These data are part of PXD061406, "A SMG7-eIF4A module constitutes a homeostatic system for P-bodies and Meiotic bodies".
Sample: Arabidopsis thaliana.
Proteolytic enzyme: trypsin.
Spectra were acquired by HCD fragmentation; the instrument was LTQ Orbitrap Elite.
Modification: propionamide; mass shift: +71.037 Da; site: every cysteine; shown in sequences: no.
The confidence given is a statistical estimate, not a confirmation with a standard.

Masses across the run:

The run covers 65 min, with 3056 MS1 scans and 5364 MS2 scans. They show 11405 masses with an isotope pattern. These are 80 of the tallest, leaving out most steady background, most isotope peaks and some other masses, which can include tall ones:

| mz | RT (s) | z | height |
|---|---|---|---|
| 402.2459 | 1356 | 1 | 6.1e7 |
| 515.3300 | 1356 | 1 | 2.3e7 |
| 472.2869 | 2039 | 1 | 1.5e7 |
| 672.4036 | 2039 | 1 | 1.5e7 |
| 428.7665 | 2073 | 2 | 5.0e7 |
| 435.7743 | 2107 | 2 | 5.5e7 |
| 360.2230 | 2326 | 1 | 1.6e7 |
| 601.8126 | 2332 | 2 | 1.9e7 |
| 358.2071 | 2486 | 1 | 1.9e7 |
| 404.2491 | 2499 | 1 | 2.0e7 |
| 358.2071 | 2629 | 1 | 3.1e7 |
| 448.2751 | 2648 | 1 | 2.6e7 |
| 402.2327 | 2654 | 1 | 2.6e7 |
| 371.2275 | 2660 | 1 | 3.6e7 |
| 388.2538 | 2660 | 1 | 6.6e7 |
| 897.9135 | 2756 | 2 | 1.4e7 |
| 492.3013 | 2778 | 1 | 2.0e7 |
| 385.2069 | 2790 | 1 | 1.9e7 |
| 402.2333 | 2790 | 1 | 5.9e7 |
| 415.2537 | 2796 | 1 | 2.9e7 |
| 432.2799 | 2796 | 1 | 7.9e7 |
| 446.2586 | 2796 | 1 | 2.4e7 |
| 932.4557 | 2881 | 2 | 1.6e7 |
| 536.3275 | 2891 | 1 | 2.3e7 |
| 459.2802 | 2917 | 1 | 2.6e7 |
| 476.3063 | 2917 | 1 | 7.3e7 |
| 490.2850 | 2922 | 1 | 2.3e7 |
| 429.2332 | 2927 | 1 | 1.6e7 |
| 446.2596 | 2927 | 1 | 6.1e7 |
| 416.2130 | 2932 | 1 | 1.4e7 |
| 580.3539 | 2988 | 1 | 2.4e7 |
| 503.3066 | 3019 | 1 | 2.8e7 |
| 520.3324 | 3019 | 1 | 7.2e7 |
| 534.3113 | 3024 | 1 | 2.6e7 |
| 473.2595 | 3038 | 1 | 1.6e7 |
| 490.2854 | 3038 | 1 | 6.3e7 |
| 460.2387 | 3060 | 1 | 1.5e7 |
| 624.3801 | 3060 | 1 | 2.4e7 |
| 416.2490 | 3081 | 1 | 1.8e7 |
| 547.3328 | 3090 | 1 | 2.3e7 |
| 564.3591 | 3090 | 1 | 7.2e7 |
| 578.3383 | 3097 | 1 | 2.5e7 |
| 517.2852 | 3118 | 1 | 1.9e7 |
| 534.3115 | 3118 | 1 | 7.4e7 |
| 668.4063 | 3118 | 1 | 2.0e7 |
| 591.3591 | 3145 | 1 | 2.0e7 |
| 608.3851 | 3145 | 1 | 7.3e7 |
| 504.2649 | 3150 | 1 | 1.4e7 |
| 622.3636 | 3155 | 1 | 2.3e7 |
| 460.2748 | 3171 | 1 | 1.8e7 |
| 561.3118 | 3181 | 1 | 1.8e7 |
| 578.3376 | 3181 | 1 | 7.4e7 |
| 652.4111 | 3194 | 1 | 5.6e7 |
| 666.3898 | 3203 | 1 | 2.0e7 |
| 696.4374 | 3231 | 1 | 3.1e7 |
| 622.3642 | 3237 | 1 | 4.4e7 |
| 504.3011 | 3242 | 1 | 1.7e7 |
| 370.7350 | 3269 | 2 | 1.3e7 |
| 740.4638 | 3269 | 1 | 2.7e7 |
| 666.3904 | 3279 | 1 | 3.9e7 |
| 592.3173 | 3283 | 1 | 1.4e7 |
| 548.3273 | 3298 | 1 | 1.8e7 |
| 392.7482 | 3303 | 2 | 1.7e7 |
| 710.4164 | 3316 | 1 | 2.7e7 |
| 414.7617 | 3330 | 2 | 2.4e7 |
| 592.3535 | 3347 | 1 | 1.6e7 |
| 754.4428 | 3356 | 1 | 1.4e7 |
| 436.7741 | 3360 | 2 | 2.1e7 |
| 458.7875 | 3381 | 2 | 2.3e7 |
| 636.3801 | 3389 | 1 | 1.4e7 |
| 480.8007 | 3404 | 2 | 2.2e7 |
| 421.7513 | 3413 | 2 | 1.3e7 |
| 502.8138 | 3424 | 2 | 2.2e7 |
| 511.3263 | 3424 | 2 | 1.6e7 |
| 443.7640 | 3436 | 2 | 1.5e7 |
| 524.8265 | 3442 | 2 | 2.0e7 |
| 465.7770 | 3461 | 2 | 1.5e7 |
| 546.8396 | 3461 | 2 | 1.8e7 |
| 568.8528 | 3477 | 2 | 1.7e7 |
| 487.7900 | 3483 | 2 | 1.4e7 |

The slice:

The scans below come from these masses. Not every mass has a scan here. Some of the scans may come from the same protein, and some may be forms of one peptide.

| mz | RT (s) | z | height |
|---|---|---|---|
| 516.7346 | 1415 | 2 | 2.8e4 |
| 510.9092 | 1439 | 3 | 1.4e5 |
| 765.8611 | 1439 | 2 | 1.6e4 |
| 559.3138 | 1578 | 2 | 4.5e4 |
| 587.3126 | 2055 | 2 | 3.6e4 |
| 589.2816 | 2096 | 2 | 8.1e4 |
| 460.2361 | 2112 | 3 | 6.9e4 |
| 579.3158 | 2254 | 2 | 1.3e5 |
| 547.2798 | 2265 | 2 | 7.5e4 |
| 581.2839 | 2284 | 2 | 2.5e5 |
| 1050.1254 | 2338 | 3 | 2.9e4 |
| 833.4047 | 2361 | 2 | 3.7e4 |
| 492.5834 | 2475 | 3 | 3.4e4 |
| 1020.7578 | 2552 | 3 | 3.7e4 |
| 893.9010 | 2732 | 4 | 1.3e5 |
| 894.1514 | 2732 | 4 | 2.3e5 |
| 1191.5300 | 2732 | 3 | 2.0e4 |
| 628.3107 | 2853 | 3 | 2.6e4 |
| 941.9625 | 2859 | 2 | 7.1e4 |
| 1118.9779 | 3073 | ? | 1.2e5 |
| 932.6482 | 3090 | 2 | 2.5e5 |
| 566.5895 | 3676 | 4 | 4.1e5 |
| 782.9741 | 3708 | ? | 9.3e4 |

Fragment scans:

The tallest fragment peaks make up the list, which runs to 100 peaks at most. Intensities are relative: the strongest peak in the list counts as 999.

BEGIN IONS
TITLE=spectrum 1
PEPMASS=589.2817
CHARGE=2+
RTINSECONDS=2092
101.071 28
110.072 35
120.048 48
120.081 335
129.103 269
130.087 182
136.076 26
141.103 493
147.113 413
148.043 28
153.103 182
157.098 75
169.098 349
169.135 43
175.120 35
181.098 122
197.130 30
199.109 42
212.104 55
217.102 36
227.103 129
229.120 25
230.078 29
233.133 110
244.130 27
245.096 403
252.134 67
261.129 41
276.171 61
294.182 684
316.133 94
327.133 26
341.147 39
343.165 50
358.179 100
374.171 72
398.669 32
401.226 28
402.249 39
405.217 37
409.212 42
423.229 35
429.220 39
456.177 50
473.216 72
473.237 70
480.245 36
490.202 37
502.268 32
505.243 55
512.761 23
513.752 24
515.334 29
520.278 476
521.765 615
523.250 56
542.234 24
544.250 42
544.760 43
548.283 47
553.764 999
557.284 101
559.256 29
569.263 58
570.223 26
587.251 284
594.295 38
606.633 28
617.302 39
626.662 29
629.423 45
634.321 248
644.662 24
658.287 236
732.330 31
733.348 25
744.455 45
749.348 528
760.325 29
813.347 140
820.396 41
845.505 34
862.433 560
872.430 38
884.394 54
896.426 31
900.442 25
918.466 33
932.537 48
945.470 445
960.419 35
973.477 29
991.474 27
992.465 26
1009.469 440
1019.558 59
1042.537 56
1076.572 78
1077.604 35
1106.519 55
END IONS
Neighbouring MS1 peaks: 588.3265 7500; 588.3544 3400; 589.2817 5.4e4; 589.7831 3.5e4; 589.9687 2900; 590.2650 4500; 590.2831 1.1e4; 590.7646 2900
Peptide matches:
1. APM[Oxidation]IDNPEFK [99%]
Source protein: Calreticulin-1 (CRT1, O04151)
Interpreted peaks:
120.08	Imm-F
129.10	y1-H2O
130.09	y1-NH3
141.10	a2
147.11	y1
169.10	b2
199.11	int(PE-CO)
212.10	int(NP)
217.10	int(PM[Oxidation]-CO)
227.10	int(PE)
229.12	int(ID)
230.08	int(DN)
233.13	int(M[Oxidation]I-CO)
245.10	int(PM[Oxidation])
252.13	b3-CH4SO
261.13	int(M[Oxidation]I)
276.17	y2-H2O
294.18	y2
316.13	b3
327.13	int(DNP)
341.15	int(NPE)
343.17	int(IDN)
358.18	int(PM[Oxidation]I)
374.17	int(PEF)
401.23	a4
405.22	y3-H2O
423.23	y3
429.22	b4
456.18	int(DNPE)
473.24	y8-CH4SO²⁺
480.25	b5-CH4SO
490.20	int(M[Oxidation]IDN)
502.27	y4-H2O
505.24	y8²⁺
520.28	y4
521.77	y9-CH4SO²⁺
544.25	b5
544.76	y9-H2O²⁺
553.76	y9²⁺
557.28	precursor-CH4SO²⁺
587.25	int(PM[Oxidation]IDN)
634.32	y5
658.29	b6
749.35	y6
862.43	y7
945.47	y8-CH4SO
1009.47	y8
1106.52	y9

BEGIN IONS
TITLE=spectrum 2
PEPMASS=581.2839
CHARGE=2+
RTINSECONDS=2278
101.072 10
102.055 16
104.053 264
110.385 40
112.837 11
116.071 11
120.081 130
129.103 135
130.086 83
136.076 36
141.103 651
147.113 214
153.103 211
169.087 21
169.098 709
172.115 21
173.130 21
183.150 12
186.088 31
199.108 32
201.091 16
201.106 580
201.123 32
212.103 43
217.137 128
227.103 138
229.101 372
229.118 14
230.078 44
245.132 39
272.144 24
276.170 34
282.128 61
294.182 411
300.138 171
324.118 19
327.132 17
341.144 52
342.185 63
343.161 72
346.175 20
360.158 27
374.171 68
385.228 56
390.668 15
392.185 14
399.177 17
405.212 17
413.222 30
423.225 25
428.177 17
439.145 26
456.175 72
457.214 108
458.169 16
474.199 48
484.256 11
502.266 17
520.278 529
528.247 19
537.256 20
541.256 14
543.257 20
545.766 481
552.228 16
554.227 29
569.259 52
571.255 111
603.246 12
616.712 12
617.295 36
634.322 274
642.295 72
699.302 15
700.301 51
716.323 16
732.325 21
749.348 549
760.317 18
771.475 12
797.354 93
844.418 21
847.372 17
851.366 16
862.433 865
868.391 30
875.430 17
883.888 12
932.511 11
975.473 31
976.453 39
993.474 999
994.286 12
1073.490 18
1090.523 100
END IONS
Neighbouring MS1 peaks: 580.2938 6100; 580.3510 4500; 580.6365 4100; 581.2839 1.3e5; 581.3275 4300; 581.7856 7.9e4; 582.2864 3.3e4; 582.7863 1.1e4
Against scan 1, the neutral mass is about 16.00 Da lighter. The peaks in common include scan 1's b2, y1, y2, y3, y4, y5, y6 and y7. Moved by the same mass: scan 1's b3 to 300.14, b4 to 413.22, b5 to 528.25, b6 to 642.30, y8 to 993.47.
Peptide matches:
1. APMIDNPEFK [99%]
Source protein: Calreticulin-1 (CRT1, O04151)
Interpreted peaks:
102.06	Imm-E
104.05	Imm-M
120.08	Imm-F
129.10	y1-H2O
130.09	y1-NH3
141.10	a2
147.11	y1
169.10	b2
199.11	int(PE-CO)
201.11	int(PM-CO)
201.12	int(ID-CO)
212.10	int(NP)
217.14	int(MI-CO)
227.10	int(PE)
229.10	int(PM)
229.12	int(ID)
230.08	int(DN)
245.13	int(MI)
272.14	a3
276.17	y2-H2O
282.13	b3-H2O
294.18	y2
300.14	b3
327.13	int(DNP)
341.14	int(NPE)
342.19	int(PMI)
343.16	int(IDN)
360.16	int(MID)
374.17	int(PEF)
385.23	a4
405.21	y3-H2O
413.22	b4
423.23	y3
456.18	int(DNPE)
457.21	int(PMID)
474.20	int(MIDN)
502.27	y4-H2O
520.28	y4
528.25	b5
537.26	y9-NH3²⁺
545.77	y9²⁺
571.26	int(PMIDN)
617.30	y5-NH3
634.32	y5
642.30	b6
732.33	y6-NH3
749.35	y6
844.42	y7-H2O
851.37	b8-NH3
862.43	y7
868.39	b8
976.45	y8-NH3
993.47	y8
1073.49	y9-NH3
1090.52	y9

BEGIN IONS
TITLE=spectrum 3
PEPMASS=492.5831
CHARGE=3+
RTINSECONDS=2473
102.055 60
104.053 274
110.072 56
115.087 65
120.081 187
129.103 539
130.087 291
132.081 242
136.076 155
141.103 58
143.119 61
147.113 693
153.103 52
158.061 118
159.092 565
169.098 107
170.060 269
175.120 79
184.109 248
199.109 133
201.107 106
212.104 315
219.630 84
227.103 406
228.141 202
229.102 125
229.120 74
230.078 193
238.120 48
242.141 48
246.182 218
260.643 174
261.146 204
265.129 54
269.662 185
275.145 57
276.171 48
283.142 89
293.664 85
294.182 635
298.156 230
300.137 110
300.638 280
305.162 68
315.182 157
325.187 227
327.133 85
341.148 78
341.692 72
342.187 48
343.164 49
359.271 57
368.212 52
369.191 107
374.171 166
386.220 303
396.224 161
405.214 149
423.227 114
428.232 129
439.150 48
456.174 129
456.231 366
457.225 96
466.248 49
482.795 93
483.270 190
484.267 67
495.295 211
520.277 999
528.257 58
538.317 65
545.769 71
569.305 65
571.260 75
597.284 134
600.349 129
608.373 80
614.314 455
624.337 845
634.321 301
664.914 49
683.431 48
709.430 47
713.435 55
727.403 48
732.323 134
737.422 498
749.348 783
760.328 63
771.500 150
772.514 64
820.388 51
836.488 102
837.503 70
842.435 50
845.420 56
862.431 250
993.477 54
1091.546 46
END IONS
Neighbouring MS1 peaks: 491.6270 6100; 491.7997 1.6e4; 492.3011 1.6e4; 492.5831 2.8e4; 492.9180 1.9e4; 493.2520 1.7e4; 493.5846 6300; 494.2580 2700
Against scan 2, this peptide measures about 314.17 Da heavier. Recurring here: that scan's y2, y3, y4, y5, y6, y7, y8 and y9²⁺. Moved by the same mass: that scan's b2 to 483.27 (b4 here), b3 to 614.31 (b5 here), b4 to 727.40 (b6 here), b5 to 842.44 (b7 here).
Peptide matches:
1. WKAPMIDNPEFK [99%]
Source protein: Calreticulin-1 (CRT1, O04151)
Interpreted peaks:
102.06	Imm-E
104.05	Imm-M
120.08	Imm-F
129.10	y1-H2O
130.09	y1-NH3
141.10	int(AP-CO)
147.11	y1
159.09	Imm-W
169.10	int(AP)
184.11	int(NP-CO)
199.11	int(PE-CO)
201.11	int(PM-CO)
212.10	int(NP)
227.10	int(PE)
229.10	int(PM)
229.12	int(ID)
230.08	int(DN)
242.14	b4²⁺
260.64	y4²⁺
276.17	y2-H2O
294.18	y2
298.16	b2-NH3
300.14	int(APM)
315.18	b2
327.13	int(DNP)
341.15	int(NPE)
342.19	int(PMI)
343.16	int(IDN)
368.21	b3-H2O
369.19	b3-NH3
374.17	int(PEF)
386.22	b3
405.21	y3-H2O
423.23	y3
428.23	int(KAPM)
456.17	int(DNPE)
466.25	b4-NH3
483.27	b4
520.28	y4
545.77	y9²⁺
571.26	int(PMIDN)
597.28	b5-NH3
614.31	b5
634.32	y5
727.40	b6
732.32	y6-NH3
749.35	y6
842.44	b7
862.43	y7
993.48	y8

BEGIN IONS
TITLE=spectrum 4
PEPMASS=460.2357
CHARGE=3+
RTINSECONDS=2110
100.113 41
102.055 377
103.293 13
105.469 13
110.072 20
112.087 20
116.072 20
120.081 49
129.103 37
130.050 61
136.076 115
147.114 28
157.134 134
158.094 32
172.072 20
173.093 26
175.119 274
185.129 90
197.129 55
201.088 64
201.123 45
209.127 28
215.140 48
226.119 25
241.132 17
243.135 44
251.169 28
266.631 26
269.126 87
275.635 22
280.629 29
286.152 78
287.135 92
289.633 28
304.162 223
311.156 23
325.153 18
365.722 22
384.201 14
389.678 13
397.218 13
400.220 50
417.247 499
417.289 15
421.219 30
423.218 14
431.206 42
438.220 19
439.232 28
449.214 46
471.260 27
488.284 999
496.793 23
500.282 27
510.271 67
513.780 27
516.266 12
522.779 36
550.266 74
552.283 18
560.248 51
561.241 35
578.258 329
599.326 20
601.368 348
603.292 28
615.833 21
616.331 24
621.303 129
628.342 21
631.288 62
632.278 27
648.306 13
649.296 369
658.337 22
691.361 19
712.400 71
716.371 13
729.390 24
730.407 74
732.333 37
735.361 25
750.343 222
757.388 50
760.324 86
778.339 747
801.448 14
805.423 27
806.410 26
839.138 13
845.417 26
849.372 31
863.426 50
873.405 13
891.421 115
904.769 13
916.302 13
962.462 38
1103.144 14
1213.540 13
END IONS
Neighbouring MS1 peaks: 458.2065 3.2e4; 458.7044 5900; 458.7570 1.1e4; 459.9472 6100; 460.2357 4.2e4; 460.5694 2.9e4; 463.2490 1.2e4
Peptide matches:
1. ERYEAELALER [99%]
Source protein: Ubiquitin-conjugating enzyme family protein (At1g51730, Q9C8I1)
Interpreted peaks:
102.06	a1
112.09	Imm-R-NH3
136.08	Imm-Y
157.13	int(LA-CO)
158.09	y1-NH3
173.09	int(EA-CO)
175.12	y1
185.13	int(LA)
201.09	int(EA)
209.13	y3²⁺
215.14	int(EL-CO)
243.14	int(EL)
269.13	b2-NH3
280.63	b4-H2O²⁺
286.15	b2
287.14	y2-NH3
289.63	b4²⁺
304.16	y2
325.15	b5²⁺
400.22	y3-NH3
417.25	y3
421.22	a3
431.21	b3-H2O
449.21	b3
471.26	y4-NH3
488.28	y4
550.27	a4
560.25	b4-H2O
578.26	b4
601.37	y5
616.33	y10-H2O²⁺
621.30	a5
631.29	b5-H2O
649.30	b5
712.40	y6-H2O
730.41	y6
750.34	a6
760.32	b6-H2O
778.34	b6
801.45	y7
863.43	a7
873.41	b7-H2O
891.42	b7
962.46	b8

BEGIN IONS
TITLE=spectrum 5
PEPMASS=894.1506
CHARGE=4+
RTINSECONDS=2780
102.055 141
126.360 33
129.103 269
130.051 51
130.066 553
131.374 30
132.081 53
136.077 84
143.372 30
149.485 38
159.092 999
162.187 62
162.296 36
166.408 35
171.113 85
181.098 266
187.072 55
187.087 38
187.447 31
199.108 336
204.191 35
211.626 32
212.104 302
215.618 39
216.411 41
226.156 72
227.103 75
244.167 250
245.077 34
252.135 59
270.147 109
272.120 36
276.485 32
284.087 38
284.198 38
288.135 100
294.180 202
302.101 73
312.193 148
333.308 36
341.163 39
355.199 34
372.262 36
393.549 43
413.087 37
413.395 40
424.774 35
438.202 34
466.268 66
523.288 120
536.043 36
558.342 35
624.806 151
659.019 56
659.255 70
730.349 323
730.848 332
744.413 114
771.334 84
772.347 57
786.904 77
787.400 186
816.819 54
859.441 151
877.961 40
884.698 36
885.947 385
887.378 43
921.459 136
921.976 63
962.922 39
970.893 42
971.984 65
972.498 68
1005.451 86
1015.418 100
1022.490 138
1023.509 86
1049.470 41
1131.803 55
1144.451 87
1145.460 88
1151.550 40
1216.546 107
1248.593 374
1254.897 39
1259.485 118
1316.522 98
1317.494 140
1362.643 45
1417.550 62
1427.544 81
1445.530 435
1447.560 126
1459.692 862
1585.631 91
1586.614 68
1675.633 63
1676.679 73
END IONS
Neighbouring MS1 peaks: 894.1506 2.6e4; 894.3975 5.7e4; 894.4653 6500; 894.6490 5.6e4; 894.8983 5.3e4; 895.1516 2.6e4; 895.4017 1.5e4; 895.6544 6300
Peptide matches:
1. KPEDWDDEEDGEWTAPTIPNPEYN[Deamidated]GEWKPK [90%]
Source protein: Calreticulin-1 (CRT1, O04151)
Interpreted peaks:
102.06	Imm-E
129.10	y1-H2O
136.08	Imm-Y
159.09	Imm-W
171.11	int(PT-CO)
181.10	int(PT-H2O)
187.07	int(GE)
199.11	int(PT)
212.10	int(PN)
226.16	b2
227.10	b4-NH3²⁺
244.17	y2
245.08	int(ED)
252.14	int(TAP-H2O)
270.15	int(TAP)
284.09	int(EDG-H2O)
288.14	int(WT)
302.10	int(EDG)
312.19	int(PTI)
355.20	b3
372.26	y3
438.20	int(PNPE)
523.29	int(PTIPN)
558.34	y4
624.81	y10²⁺
730.35	y12²⁺
730.85	y12²⁺ 13C
744.41	y6
771.33	b6
859.44	y7
885.95	y15²⁺
921.46	y16²⁺
971.98	y17²⁺
1015.42	b8
1022.49	y8
1144.45	b9
1145.46	b9 13C
1151.55	y9
1248.59	y10
1259.49	b10
1362.64	y11
1417.55	a12
1427.54	b12-H2O
1445.53	b12
1459.69	y12

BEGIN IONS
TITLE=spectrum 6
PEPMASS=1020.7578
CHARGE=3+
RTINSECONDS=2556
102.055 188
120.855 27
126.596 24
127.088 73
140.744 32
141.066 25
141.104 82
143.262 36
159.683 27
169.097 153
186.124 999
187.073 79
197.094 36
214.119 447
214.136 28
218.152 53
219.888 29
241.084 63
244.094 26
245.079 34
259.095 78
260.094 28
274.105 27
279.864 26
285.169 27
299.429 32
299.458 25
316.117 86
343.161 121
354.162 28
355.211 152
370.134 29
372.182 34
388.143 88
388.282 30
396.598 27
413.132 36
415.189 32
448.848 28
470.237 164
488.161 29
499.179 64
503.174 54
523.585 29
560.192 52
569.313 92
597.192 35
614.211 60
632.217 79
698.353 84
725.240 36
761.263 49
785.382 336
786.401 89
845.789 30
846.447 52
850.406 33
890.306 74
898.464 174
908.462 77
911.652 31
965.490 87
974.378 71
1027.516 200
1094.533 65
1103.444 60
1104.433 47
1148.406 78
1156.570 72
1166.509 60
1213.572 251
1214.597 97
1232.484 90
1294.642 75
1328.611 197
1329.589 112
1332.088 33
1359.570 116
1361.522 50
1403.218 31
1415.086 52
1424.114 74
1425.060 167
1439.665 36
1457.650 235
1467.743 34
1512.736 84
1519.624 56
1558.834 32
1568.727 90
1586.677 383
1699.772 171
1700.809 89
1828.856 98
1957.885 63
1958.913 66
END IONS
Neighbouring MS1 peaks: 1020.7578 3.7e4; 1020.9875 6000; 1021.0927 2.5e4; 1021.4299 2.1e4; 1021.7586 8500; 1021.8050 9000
Peptide matches:
1. NVEGSNEDEEEEIEEDGEEISEVDHAK [99%]
Source protein: Uncharacterized protein AT4g18900 (At4g18900, O49405)
Interpreted peaks:
102.06	Imm-E
186.12	a2
187.07	int(EG)
197.09	b2-NH3
214.12	b2
218.15	y2
241.08	int(EE-H2O)
244.09	int(NE)
245.08	int(ED)
259.10	int(EE)
274.11	int(EGS)
316.12	int(GEE)
343.16	b3
355.21	y3
372.18	int(EEI)
470.24	y4
569.31	y5
698.35	y6
785.38	y7
850.41	y15²⁺
898.46	y8
974.38	b9
1027.52	y9
1156.57	y10
1213.57	y11
1232.48	b11
1328.61	y12
1359.57	y24²⁺
1361.52	b12
1415.09	y25-H2O²⁺
1424.11	y25²⁺
1439.67	y13-H2O
1457.65	y13
1586.68	y14
1699.77	y15
1828.86	y16
1957.89	y17

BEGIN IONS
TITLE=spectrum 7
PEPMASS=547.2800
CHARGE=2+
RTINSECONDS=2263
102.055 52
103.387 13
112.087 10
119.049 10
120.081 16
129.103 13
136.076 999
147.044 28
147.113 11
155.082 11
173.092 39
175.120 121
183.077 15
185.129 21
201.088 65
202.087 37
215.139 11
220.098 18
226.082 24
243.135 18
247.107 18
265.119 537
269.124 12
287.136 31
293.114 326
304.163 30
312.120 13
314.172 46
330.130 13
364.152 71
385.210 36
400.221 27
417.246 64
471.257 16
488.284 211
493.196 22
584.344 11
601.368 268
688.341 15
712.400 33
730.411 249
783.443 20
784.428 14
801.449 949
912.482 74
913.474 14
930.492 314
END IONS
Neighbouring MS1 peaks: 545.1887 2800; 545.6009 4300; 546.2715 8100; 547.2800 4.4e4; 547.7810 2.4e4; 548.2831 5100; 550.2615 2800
Relative to scan 4, this peptide measures about 285.14 Da lighter. Recurring here: scan 4's y1, y2, y3, y4, y5, y6 and y7. Shifted by that mass: that scan's b4 to 293.11 (b2 here), b5 to 364.15 (b3 here), b6 to 493.20 (b4 here).
Peptide matches:
1. YEAELALER [99%]
Source protein: Ubiquitin-conjugating enzyme family protein (At1g51730, Q9C8I1)
Interpreted peaks:
102.06	Imm-E
112.09	Imm-R-NH3
136.08	Imm-Y
173.09	int(EA-CO)
175.12	y1
183.08	int(EA-H2O)
185.13	int(LA)
201.09	int(EA)
215.14	int(EL-CO)
243.14	int(EL)
265.12	a2
287.14	y2-NH3
293.11	b2
304.16	y2
312.12	int(EAE-H2O)
314.17	int(AEL)
330.13	int(EAE)
364.15	b3
385.21	int(AELA)
400.22	y3-NH3
417.25	y3
471.26	y4-NH3
488.28	y4
493.20	b4
584.34	y5-NH3
601.37	y5
712.40	y6-H2O
730.41	y6
783.44	y7-H2O
784.43	y7-NH3
801.45	y7
912.48	y8-H2O
930.49	y8

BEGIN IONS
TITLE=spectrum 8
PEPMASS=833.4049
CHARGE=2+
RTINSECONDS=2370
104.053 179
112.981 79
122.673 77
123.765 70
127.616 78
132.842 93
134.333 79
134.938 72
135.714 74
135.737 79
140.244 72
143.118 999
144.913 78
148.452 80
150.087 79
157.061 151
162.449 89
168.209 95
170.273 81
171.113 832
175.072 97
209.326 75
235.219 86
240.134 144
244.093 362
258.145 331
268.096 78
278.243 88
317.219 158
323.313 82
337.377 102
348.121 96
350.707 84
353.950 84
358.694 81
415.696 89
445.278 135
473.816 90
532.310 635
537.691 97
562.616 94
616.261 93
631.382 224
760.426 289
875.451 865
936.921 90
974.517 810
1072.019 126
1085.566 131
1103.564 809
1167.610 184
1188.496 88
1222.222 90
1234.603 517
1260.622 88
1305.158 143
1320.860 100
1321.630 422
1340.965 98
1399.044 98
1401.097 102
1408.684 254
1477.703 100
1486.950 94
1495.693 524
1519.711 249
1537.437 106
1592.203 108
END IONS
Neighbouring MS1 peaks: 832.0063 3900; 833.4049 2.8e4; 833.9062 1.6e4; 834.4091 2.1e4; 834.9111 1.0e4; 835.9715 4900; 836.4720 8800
Peptide matches:
1. AVSSSMEVDEVSQGLK [99%]
Source protein: Uncharacterized protein AT4g18900 (At4g18900, O49405)
Interpreted peaks:
104.05	Imm-M
143.12	a2
157.06	int(SS-H2O)
171.11	b2
175.07	int(SS)
240.13	b3-H2O
258.15	b3
317.22	y3
348.12	int(SME)
445.28	y4
532.31	y5
631.38	y6
760.43	y7
875.45	y8
974.52	y9
1085.57	y10-H2O
1103.56	y10
1234.60	y11
1321.63	y12
1408.68	y13
1477.70	y14-H2O
1495.69	y14
1519.71	b15

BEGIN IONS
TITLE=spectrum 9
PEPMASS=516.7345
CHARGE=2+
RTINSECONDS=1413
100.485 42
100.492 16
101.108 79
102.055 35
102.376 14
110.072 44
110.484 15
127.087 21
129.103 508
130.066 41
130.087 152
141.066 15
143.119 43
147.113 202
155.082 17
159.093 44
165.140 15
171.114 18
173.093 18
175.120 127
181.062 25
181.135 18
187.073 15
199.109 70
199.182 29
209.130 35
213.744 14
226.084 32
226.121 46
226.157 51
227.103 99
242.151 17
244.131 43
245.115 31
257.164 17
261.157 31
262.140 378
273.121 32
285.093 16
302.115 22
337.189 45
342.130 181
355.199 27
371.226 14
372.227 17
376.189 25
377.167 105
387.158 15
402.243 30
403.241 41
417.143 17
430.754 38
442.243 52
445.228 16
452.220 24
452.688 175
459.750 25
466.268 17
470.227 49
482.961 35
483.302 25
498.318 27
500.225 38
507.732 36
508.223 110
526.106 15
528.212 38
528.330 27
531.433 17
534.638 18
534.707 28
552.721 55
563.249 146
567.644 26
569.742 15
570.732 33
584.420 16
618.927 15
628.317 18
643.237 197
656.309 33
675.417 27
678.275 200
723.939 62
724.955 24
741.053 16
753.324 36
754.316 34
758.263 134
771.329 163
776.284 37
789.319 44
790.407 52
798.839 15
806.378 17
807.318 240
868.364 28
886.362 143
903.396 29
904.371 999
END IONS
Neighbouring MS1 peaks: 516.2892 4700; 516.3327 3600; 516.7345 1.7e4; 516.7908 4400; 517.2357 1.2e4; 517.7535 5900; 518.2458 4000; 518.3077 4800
Peptide matches:
1. KPEDWDDK [99%]
Source protein: Calreticulin-1 (CRT1, O04151)
Interpreted peaks:
101.11	a1
102.06	Imm-E
129.10	y1-H2O
130.09	y1-NH3
147.11	y1
159.09	Imm-W
209.13	b2-NH3
226.16	b2
227.10	b4-NH3²⁺
244.13	y2-H2O
245.12	y2-NH3
262.14	y2
273.12	y4-H2O²⁺
302.12	int(DW)
337.19	b3-H2O
342.13	int(PED)
355.20	b3
377.17	y3
417.14	int(DWD)
452.22	b4-H2O
452.69	y7²⁺
470.23	b4
507.73	precursor-H2O²⁺
508.22	precursor-NH3²⁺
528.21	int(PEDW)
563.25	y4
643.24	int(PEDWD)
656.31	b5
678.28	y5
753.32	b6-H2O
758.26	int(PEDWDD)
771.33	b6
807.32	y6
886.36	b7
904.37	y7

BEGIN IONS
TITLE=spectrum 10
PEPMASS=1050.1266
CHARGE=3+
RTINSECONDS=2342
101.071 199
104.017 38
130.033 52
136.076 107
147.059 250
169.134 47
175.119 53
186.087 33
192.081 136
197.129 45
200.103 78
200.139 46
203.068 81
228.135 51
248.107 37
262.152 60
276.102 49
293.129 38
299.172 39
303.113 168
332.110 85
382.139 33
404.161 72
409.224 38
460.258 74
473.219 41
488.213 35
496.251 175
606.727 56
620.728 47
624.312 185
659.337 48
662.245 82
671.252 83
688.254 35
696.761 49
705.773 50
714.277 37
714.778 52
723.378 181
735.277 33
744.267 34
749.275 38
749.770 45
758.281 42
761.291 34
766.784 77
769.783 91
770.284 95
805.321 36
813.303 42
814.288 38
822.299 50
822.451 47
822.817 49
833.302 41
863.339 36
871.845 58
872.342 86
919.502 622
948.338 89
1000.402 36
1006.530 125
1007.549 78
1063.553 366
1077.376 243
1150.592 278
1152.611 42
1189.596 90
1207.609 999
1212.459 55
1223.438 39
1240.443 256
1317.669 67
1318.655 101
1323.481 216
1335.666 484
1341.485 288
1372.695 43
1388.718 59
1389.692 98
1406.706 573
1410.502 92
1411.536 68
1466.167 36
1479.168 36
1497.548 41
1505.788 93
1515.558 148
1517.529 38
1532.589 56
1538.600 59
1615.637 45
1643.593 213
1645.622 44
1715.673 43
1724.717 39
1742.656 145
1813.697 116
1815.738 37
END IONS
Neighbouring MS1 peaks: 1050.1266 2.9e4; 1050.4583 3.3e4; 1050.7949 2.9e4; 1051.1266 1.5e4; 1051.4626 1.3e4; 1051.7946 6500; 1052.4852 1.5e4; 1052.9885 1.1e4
Peptide matches:
1. SDEYNSHDEYTCQVAQGSGSPVVQSFSR [99%]
Interpreted peaks:
101.07	Imm-Q
136.08	Imm-Y
169.13	int(PV-CO)
175.12	y1
186.09	int(QG)
197.13	int(PV)
200.10	int(AQ)
200.14	int(QV-CO)
203.07	b2
228.14	int(QV)
248.11	int(TC-CO)
262.15	y2
276.10	int(TC)
299.17	int(QVA)
303.11	int(CQ)
332.11	b3
382.14	int(HDE)
404.16	int(TCQ)
409.22	y3
460.26	y8²⁺
473.22	int(CQVA)
496.25	y4
620.73	b10²⁺
624.31	y5
659.34	y13-H2O²⁺
662.25	b11-H2O²⁺
671.25	b11²⁺
723.38	y6
749.28	b12-H2O²⁺
749.77	b12-NH3²⁺
758.28	b12²⁺
813.30	b13-H2O²⁺
822.30	b13²⁺
822.45	y7
833.30	b7
871.85	b14²⁺
872.34	b14²⁺ 13C
919.50	y8
948.34	b8
1006.53	y9
1063.55	y10
1077.38	b9
1150.59	y11
1189.60	y12-H2O
1207.61	y12
1240.44	b10
1317.67	y13-H2O
1318.66	y13-NH3
1323.48	b11-H2O
1335.67	y13
1341.49	b11
1388.72	y14-H2O
1389.69	y14-NH3
1406.71	y14
1497.55	b12-H2O
1505.79	y15
1515.56	b12
1643.59	b13
1742.66	b14
1813.70	b15

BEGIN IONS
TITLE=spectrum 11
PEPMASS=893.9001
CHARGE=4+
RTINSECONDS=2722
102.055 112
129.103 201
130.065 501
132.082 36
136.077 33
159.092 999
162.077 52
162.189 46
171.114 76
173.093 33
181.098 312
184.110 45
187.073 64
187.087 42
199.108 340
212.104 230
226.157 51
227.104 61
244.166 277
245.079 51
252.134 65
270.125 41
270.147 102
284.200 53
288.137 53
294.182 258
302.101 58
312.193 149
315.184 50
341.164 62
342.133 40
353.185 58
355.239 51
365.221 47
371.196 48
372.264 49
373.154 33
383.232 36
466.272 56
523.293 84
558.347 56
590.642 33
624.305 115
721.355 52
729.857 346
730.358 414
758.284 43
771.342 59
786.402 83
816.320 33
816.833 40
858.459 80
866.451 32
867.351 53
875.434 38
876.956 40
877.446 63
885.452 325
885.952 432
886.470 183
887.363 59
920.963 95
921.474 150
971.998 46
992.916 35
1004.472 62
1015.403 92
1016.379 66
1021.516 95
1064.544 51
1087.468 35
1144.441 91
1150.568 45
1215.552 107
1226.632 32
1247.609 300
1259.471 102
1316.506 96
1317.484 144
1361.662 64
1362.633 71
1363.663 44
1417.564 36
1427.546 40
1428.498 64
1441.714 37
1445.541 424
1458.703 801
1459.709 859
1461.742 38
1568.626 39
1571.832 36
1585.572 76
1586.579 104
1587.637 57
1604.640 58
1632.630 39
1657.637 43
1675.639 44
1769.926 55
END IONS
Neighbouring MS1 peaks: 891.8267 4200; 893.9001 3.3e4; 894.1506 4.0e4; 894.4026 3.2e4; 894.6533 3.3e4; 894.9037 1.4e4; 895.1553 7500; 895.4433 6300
Relative to scan 5, this peptide measures about 1.00 Da lighter. Recurring here: scan 5's b6, b8, b9, b10, b12, y2, y3 and y4. Shifted by that mass, divided by the ion's charge: that scan's y7 to 858.46, y9 to 1150.57, y10 to 1247.61, y10²⁺ to 624.31, y11 to 1361.66.
Peptide matches:
1. KPEDWDDEEDGEWTAPTIPNPEYNGEWKPK [99%]
Source protein: Calreticulin-1 (CRT1, O04151)
Interpreted peaks:
102.06	Imm-E
129.10	y1-H2O
136.08	Imm-Y
159.09	Imm-W
171.11	int(PT-CO)
173.09	int(TA)
181.10	int(PT-H2O)
184.11	int(PN-CO)
187.07	int(GE)
199.11	int(PT)
212.10	int(PN)
226.16	b2
227.10	b4-NH3²⁺
244.17	y2
245.08	int(ED)
252.13	int(TAP-H2O)
270.13	int(WT-H2O)
270.15	int(TAP)
288.14	int(WT)
294.18	int(PTI-H2O)
302.10	int(EDG)
312.19	int(PTI)
315.18	int(WK)
342.13	int(PED)
355.24	y3-NH3
371.20	int(TAPT)
372.26	y3
373.15	int(GEW)
383.23	int(APTI)
523.29	int(PTIPN)
558.35	y4
590.64	y15³⁺
624.31	y10²⁺
721.36	y12-NH3²⁺
729.86	y12²⁺
730.36	y12²⁺ 13C
771.34	b6
786.40	y13²⁺
816.32	b13²⁺
858.46	y7
876.96	y15-NH3²⁺
885.45	y15²⁺
885.95	y15²⁺ 13C
920.96	y16²⁺
992.92	b17-NH3²⁺
1004.47	y8-NH3
1015.40	b8
1021.52	y8
1064.54	y18²⁺
1144.44	b9
1150.57	y9
1247.61	y10
1259.47	b10
1316.51	b11
1361.66	y11
1427.55	b12-H2O
1428.50	b12-NH3
1445.54	b12
1458.70	y12
1459.71	y12 13C
1769.93	y15

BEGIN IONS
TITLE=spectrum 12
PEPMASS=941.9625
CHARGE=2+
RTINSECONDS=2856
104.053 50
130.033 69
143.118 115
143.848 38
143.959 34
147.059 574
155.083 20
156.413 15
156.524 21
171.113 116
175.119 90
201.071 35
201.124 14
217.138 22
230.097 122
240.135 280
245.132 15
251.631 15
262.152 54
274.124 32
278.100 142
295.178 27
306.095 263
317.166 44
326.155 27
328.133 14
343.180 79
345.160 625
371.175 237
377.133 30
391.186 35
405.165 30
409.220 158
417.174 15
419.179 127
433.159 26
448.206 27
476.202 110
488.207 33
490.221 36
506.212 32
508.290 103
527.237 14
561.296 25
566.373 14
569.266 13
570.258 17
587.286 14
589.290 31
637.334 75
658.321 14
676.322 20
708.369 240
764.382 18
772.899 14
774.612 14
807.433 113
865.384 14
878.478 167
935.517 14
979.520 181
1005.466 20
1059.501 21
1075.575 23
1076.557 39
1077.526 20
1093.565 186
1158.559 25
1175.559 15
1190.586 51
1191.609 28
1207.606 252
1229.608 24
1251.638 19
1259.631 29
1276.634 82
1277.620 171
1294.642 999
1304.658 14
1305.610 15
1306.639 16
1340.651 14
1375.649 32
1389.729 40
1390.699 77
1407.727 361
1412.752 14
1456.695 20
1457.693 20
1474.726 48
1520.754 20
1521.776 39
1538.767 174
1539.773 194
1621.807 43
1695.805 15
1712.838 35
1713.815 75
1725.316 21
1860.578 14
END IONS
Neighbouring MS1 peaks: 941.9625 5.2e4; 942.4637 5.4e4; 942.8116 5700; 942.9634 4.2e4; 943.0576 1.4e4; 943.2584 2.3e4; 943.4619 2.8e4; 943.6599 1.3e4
Peptide matches:
1. AVCMISNNTAVAEVFSR [99%]
Source protein: Tubulin alpha-5 chain (TUBA5, B9DHQ0) (or a close relative)
Interpreted peaks:
104.05	Imm-M
143.12	a2
171.11	b2
175.12	y1
201.12	int(IS)
217.14	int(MI-CO)
245.13	int(MI)
262.15	y2
274.12	int(VC)
278.10	int(CM-CO)
306.10	int(CM)
317.17	a3
345.16	b3
405.17	int(VCM)
409.22	y3
417.17	int(SNNT)
419.18	int(CMI)
448.21	a4
476.20	b4
506.21	int(CMIS)
508.29	y4
589.29	b5
637.33	y5
676.32	b6
708.37	y6
807.43	y7
878.48	y8
979.52	y9
1005.47	b9
1093.57	y10
1175.56	b11
1190.59	y11-NH3
1207.61	y11
1276.63	y12-H2O
1277.62	y12-NH3
1294.64	y12
1375.65	b13
1389.73	y13-H2O
1390.70	y13-NH3
1407.73	y13
1456.70	b14-H2O
1457.69	b14-NH3
1474.73	b14
1520.75	y14-H2O
1538.77	y14
1539.77	y14 13C
1695.81	y15-NH3
1712.84	y15

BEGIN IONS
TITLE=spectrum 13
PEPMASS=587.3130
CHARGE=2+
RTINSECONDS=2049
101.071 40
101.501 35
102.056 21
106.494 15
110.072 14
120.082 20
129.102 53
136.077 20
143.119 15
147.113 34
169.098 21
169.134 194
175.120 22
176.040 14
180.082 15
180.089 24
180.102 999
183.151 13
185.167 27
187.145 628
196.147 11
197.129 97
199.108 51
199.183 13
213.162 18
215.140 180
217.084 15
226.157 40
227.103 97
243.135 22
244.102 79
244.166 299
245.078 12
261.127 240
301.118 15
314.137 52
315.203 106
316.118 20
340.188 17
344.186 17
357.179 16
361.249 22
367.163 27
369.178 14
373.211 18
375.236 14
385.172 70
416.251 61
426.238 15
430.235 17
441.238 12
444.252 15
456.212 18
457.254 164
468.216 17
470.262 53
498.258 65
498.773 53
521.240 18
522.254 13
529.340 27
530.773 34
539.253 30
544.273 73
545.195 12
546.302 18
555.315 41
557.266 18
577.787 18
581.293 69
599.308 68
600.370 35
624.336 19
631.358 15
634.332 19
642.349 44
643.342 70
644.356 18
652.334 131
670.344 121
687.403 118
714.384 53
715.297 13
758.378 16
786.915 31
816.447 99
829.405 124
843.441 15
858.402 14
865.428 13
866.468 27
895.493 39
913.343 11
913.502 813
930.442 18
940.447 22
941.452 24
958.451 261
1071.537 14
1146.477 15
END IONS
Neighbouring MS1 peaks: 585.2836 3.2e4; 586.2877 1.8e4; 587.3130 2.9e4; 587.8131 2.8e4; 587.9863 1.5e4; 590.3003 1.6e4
Peptide matches:
1. LM[Oxidation]PESALTAPK [99%]
Source protein: Ubiquitin-conjugating enzyme family protein (At1g51730, Q9C8I1)
Interpreted peaks:
102.06	Imm-E
129.10	y1-H2O
147.11	y1
197.13	b2-CH4SO
226.16	y2-H2O
244.17	y2
261.13	b2
314.14	int(PES)
315.20	y3
373.21	int(SALT)
385.17	int(PESA)
416.25	y4
457.25	y9²⁺
498.26	int(PESAL)
498.77	y10-CH4SO²⁺
522.25	y10-NH3²⁺
529.34	y5
530.77	y10²⁺
555.32	precursor-CH4SO²⁺
581.29	b6-CH4SO
599.31	int(PESALT)
600.37	y6
687.40	y7
758.38	b7
816.45	y8
866.47	b9-CH4SO
895.49	y9-H2O
913.50	y9

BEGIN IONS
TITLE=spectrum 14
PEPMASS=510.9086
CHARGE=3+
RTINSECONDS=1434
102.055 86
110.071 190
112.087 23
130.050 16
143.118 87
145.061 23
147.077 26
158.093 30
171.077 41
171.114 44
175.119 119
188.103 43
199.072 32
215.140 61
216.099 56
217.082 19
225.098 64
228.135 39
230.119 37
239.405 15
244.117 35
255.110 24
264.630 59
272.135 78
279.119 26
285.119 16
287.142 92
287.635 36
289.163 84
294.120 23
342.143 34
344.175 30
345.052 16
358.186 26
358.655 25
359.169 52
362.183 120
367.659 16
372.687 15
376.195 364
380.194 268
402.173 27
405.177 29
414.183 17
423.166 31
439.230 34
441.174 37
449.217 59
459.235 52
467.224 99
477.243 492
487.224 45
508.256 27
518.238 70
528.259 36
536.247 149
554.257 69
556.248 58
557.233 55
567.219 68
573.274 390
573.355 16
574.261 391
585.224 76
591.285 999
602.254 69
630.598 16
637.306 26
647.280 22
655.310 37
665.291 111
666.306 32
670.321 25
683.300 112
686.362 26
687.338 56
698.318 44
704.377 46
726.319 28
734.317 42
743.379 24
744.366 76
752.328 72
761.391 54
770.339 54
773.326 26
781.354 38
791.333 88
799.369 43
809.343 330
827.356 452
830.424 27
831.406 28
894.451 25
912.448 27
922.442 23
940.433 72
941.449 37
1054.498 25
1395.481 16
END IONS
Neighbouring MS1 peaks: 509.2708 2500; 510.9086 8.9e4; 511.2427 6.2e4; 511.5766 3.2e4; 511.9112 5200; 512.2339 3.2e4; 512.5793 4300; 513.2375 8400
Peptide matches:
1. EIHSSESGLNTSNR [99%]
Source protein: Ubiquitin-conjugating enzyme family protein (At1g51730, Q9C8I1)
Interpreted peaks:
102.06	a1
110.07	Imm-H
112.09	Imm-R-NH3
143.12	int(GL-CO)
145.06	int(SG)
158.09	y1-NH3
171.11	int(GL)
175.12	y1
188.10	int(NT-CO)
199.07	int(SE-H2O)
215.14	a2
216.10	int(NT)
217.08	int(SE)
225.10	int(HS)
228.14	int(LN)
230.12	y4-H2O²⁺
272.14	y2-NH3
287.14	y5-H2O²⁺
287.64	y5-NH3²⁺
289.16	y2
344.18	y6-NH3²⁺
358.19	y3-H2O
359.17	y3-NH3
362.18	b3-H2O
372.69	y7-NH3²⁺
376.20	y3
380.19	b3
405.18	b8-H2O²⁺
414.18	b8²⁺
439.23	a4
441.17	int(HSSE)
449.22	b4-H2O
459.24	y4-H2O
467.22	b4
477.24	y4
536.25	b5-H2O
554.26	b5
573.27	y5-H2O
574.26	y5-NH3
591.29	y5
655.31	a6
665.29	b6-H2O
683.30	b6
686.36	y6-H2O
687.34	y6-NH3
704.38	y6
743.38	y7-H2O
744.37	y7-NH3
752.33	b7-H2O
761.39	y7
770.34	b7
809.34	b8-H2O
827.36	b8
830.42	y8-H2O
831.41	y8-NH3
912.45	a9
940.43	b9

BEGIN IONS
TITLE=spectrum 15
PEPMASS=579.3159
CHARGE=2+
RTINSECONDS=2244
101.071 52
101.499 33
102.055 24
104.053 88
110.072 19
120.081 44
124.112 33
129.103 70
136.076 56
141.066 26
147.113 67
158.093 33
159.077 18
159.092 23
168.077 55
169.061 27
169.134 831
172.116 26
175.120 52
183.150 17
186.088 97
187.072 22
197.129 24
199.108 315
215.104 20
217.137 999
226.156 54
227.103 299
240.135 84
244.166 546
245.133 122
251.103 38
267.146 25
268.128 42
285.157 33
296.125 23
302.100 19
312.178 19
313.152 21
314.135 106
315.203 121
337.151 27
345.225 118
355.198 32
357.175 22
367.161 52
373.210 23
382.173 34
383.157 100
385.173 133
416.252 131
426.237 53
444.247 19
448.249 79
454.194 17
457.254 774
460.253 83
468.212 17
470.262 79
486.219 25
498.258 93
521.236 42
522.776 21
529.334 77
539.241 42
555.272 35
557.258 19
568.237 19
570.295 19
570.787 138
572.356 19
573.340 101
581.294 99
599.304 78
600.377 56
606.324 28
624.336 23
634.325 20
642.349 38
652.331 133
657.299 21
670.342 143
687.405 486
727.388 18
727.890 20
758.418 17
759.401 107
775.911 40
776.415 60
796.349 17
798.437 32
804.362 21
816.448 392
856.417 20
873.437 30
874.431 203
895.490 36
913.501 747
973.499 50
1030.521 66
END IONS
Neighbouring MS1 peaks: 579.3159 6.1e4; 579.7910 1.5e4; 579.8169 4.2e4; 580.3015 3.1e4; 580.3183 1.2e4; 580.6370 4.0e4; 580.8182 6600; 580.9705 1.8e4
Relative to scan 13, the neutral mass is about 15.99 Da lighter. Shared peaks include scan 13's y3, y4, y5, y6, y7, y8, y9 and y9²⁺. Shifted by that mass, divided by the ion's charge: that scan's b2 to 245.13, y10²⁺ to 522.78.
Peptide matches:
1. LMPESALTAPK [99%]
Source protein: Ubiquitin-conjugating enzyme family protein (At1g51730, Q9C8I1)
Interpreted peaks:
102.06	Imm-E
104.05	Imm-M
129.10	y1-H2O
141.07	int(SA-H2O)
147.11	y1
159.08	int(SA)
199.11	int(PE-CO)
217.14	a2
226.16	y2-H2O
227.10	int(PE)
244.17	y2
245.13	b2
296.13	int(PES-H2O)
314.14	int(PES)
315.20	y3
373.21	int(SALT)
385.17	int(PESA)
416.25	y4
448.25	y9-H2O²⁺
457.25	y9²⁺
498.26	int(PESAL)
522.78	y10²⁺
529.33	y5
599.30	int(PESALT)
600.38	y6
687.41	y7
798.44	y8-H2O
816.45	y8
895.49	y9-H2O
913.50	y9

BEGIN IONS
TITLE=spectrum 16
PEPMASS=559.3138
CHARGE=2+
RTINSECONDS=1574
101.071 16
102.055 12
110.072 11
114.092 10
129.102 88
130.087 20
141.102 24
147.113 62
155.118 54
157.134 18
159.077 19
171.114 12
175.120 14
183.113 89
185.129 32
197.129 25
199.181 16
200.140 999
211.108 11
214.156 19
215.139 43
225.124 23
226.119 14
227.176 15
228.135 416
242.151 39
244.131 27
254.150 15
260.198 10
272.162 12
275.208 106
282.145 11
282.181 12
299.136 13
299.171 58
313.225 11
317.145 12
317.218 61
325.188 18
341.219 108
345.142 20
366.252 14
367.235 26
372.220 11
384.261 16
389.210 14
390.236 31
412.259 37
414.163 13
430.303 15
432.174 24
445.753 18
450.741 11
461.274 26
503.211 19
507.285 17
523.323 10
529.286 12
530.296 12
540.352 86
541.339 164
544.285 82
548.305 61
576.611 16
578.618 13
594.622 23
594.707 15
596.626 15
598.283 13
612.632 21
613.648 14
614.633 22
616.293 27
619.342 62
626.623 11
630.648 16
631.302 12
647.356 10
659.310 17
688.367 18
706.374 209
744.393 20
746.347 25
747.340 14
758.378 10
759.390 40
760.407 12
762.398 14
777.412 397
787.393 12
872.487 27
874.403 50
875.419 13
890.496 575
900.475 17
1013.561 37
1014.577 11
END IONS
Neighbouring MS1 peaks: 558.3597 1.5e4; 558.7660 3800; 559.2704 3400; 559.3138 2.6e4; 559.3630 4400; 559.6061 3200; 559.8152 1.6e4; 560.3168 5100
Peptide matches:
1. NILASASADKK [99%]
Source protein: Uncharacterized protein AT4g18900 (At4g18900, O49405)
Interpreted peaks:
129.10	y1-H2O
130.09	y1-NH3
147.11	y1
157.13	int(LA-CO)
159.08	int(AS)
185.13	int(LA)
199.18	int(IL-CO)
200.14	a2
211.11	b2-NH3
227.18	int(IL)
228.14	b2
244.13	int(DK)
254.15	int(LAS-H2O)
272.16	int(LAS)
275.21	y2
313.23	a3
317.15	int(ASAS)
341.22	b3
345.14	int(ASAD)
384.26	a4
389.21	y8²⁺
390.24	y3
412.26	b4
445.75	y9²⁺
461.27	y4
530.30	y5-H2O
548.31	y5
619.34	y6
688.37	y7-H2O
706.37	y7
777.41	y8
872.49	y9-H2O
890.50	y9

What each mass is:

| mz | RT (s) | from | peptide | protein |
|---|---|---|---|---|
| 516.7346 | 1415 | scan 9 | KPEDWDDK | CRT1 |
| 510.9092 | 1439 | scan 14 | EIHSSESGLNTSNR | Ubiquitin-conjugating enzyme family protein (Q9C8I1) |
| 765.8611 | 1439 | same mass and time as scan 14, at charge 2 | EIHSSESGLNTSNR | Ubiquitin-conjugating enzyme family protein (Q9C8I1) |
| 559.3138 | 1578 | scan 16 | NILASASADKK | Uncharacterized protein AT4g18900 (O49405) |
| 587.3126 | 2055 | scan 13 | LM[Oxidation]PESALTAPK | Ubiquitin-conjugating enzyme family protein (Q9C8I1) |
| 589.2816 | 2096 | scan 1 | APM[Oxidation]IDNPEFK | CRT1 |
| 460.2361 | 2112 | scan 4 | ERYEAELALER | Ubiquitin-conjugating enzyme family protein (Q9C8I1) |
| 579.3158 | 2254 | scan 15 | LMPESALTAPK | Ubiquitin-conjugating enzyme family protein (Q9C8I1) |
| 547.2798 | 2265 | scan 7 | YEAELALER | Ubiquitin-conjugating enzyme family protein (Q9C8I1) |
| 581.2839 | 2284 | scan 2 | APMIDNPEFK | CRT1 |
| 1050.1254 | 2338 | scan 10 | SDEYNSHDEYTCQVAQGSGSPVVQSFSR | - |
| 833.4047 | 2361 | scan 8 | AVSSSMEVDEVSQGLK | Uncharacterized protein AT4g18900 (O49405) |
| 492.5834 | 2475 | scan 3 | WKAPMIDNPEFK | CRT1 |
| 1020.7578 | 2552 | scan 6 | NVEGSNEDEEEEIEEDGEEISEVDHAK | Uncharacterized protein AT4g18900 (O49405) |
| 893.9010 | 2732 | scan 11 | KPEDWDDEEDGEWTAPTIPNPEYNGEWKPK | CRT1 |
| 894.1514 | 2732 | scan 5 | KPEDWDDEEDGEWTAPTIPNPEYN[Deamidated]GEWKPK | CRT1 |
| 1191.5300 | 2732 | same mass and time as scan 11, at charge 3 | KPEDWDDEEDGEWTAPTIPNPEYNGEWKPK | CRT1 |
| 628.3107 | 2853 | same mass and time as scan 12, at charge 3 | AVCMISNNTAVAEVFSR | TUBA5 (or a close relative) |
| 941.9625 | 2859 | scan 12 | AVCMISNNTAVAEVFSR | TUBA5 (or a close relative) |
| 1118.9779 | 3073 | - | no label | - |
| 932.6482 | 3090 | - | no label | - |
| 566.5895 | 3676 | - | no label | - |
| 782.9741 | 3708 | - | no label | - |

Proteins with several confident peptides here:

- Scans 1, 2, 3, 5, 9 and 11: 4 peptides of Calreticulin-1 (CRT1, O04151). These scans cover residues 218-225, 253-282 and 293-304 of its 425 residues.
- Scans 4, 7, 13, 14 and 15: 4 peptides of Ubiquitin-conjugating enzyme family protein (At1g51730, Q9C8I1). These scans cover residues 25-38, 163-173 and 176-186 of its 252 residues.
- Scans 6, 8 and 16: 3 peptides of Uncharacterized protein AT4g18900 (At4g18900, O49405). These scans cover residues 232-242, 470-496 and 510-525 of its 964 residues.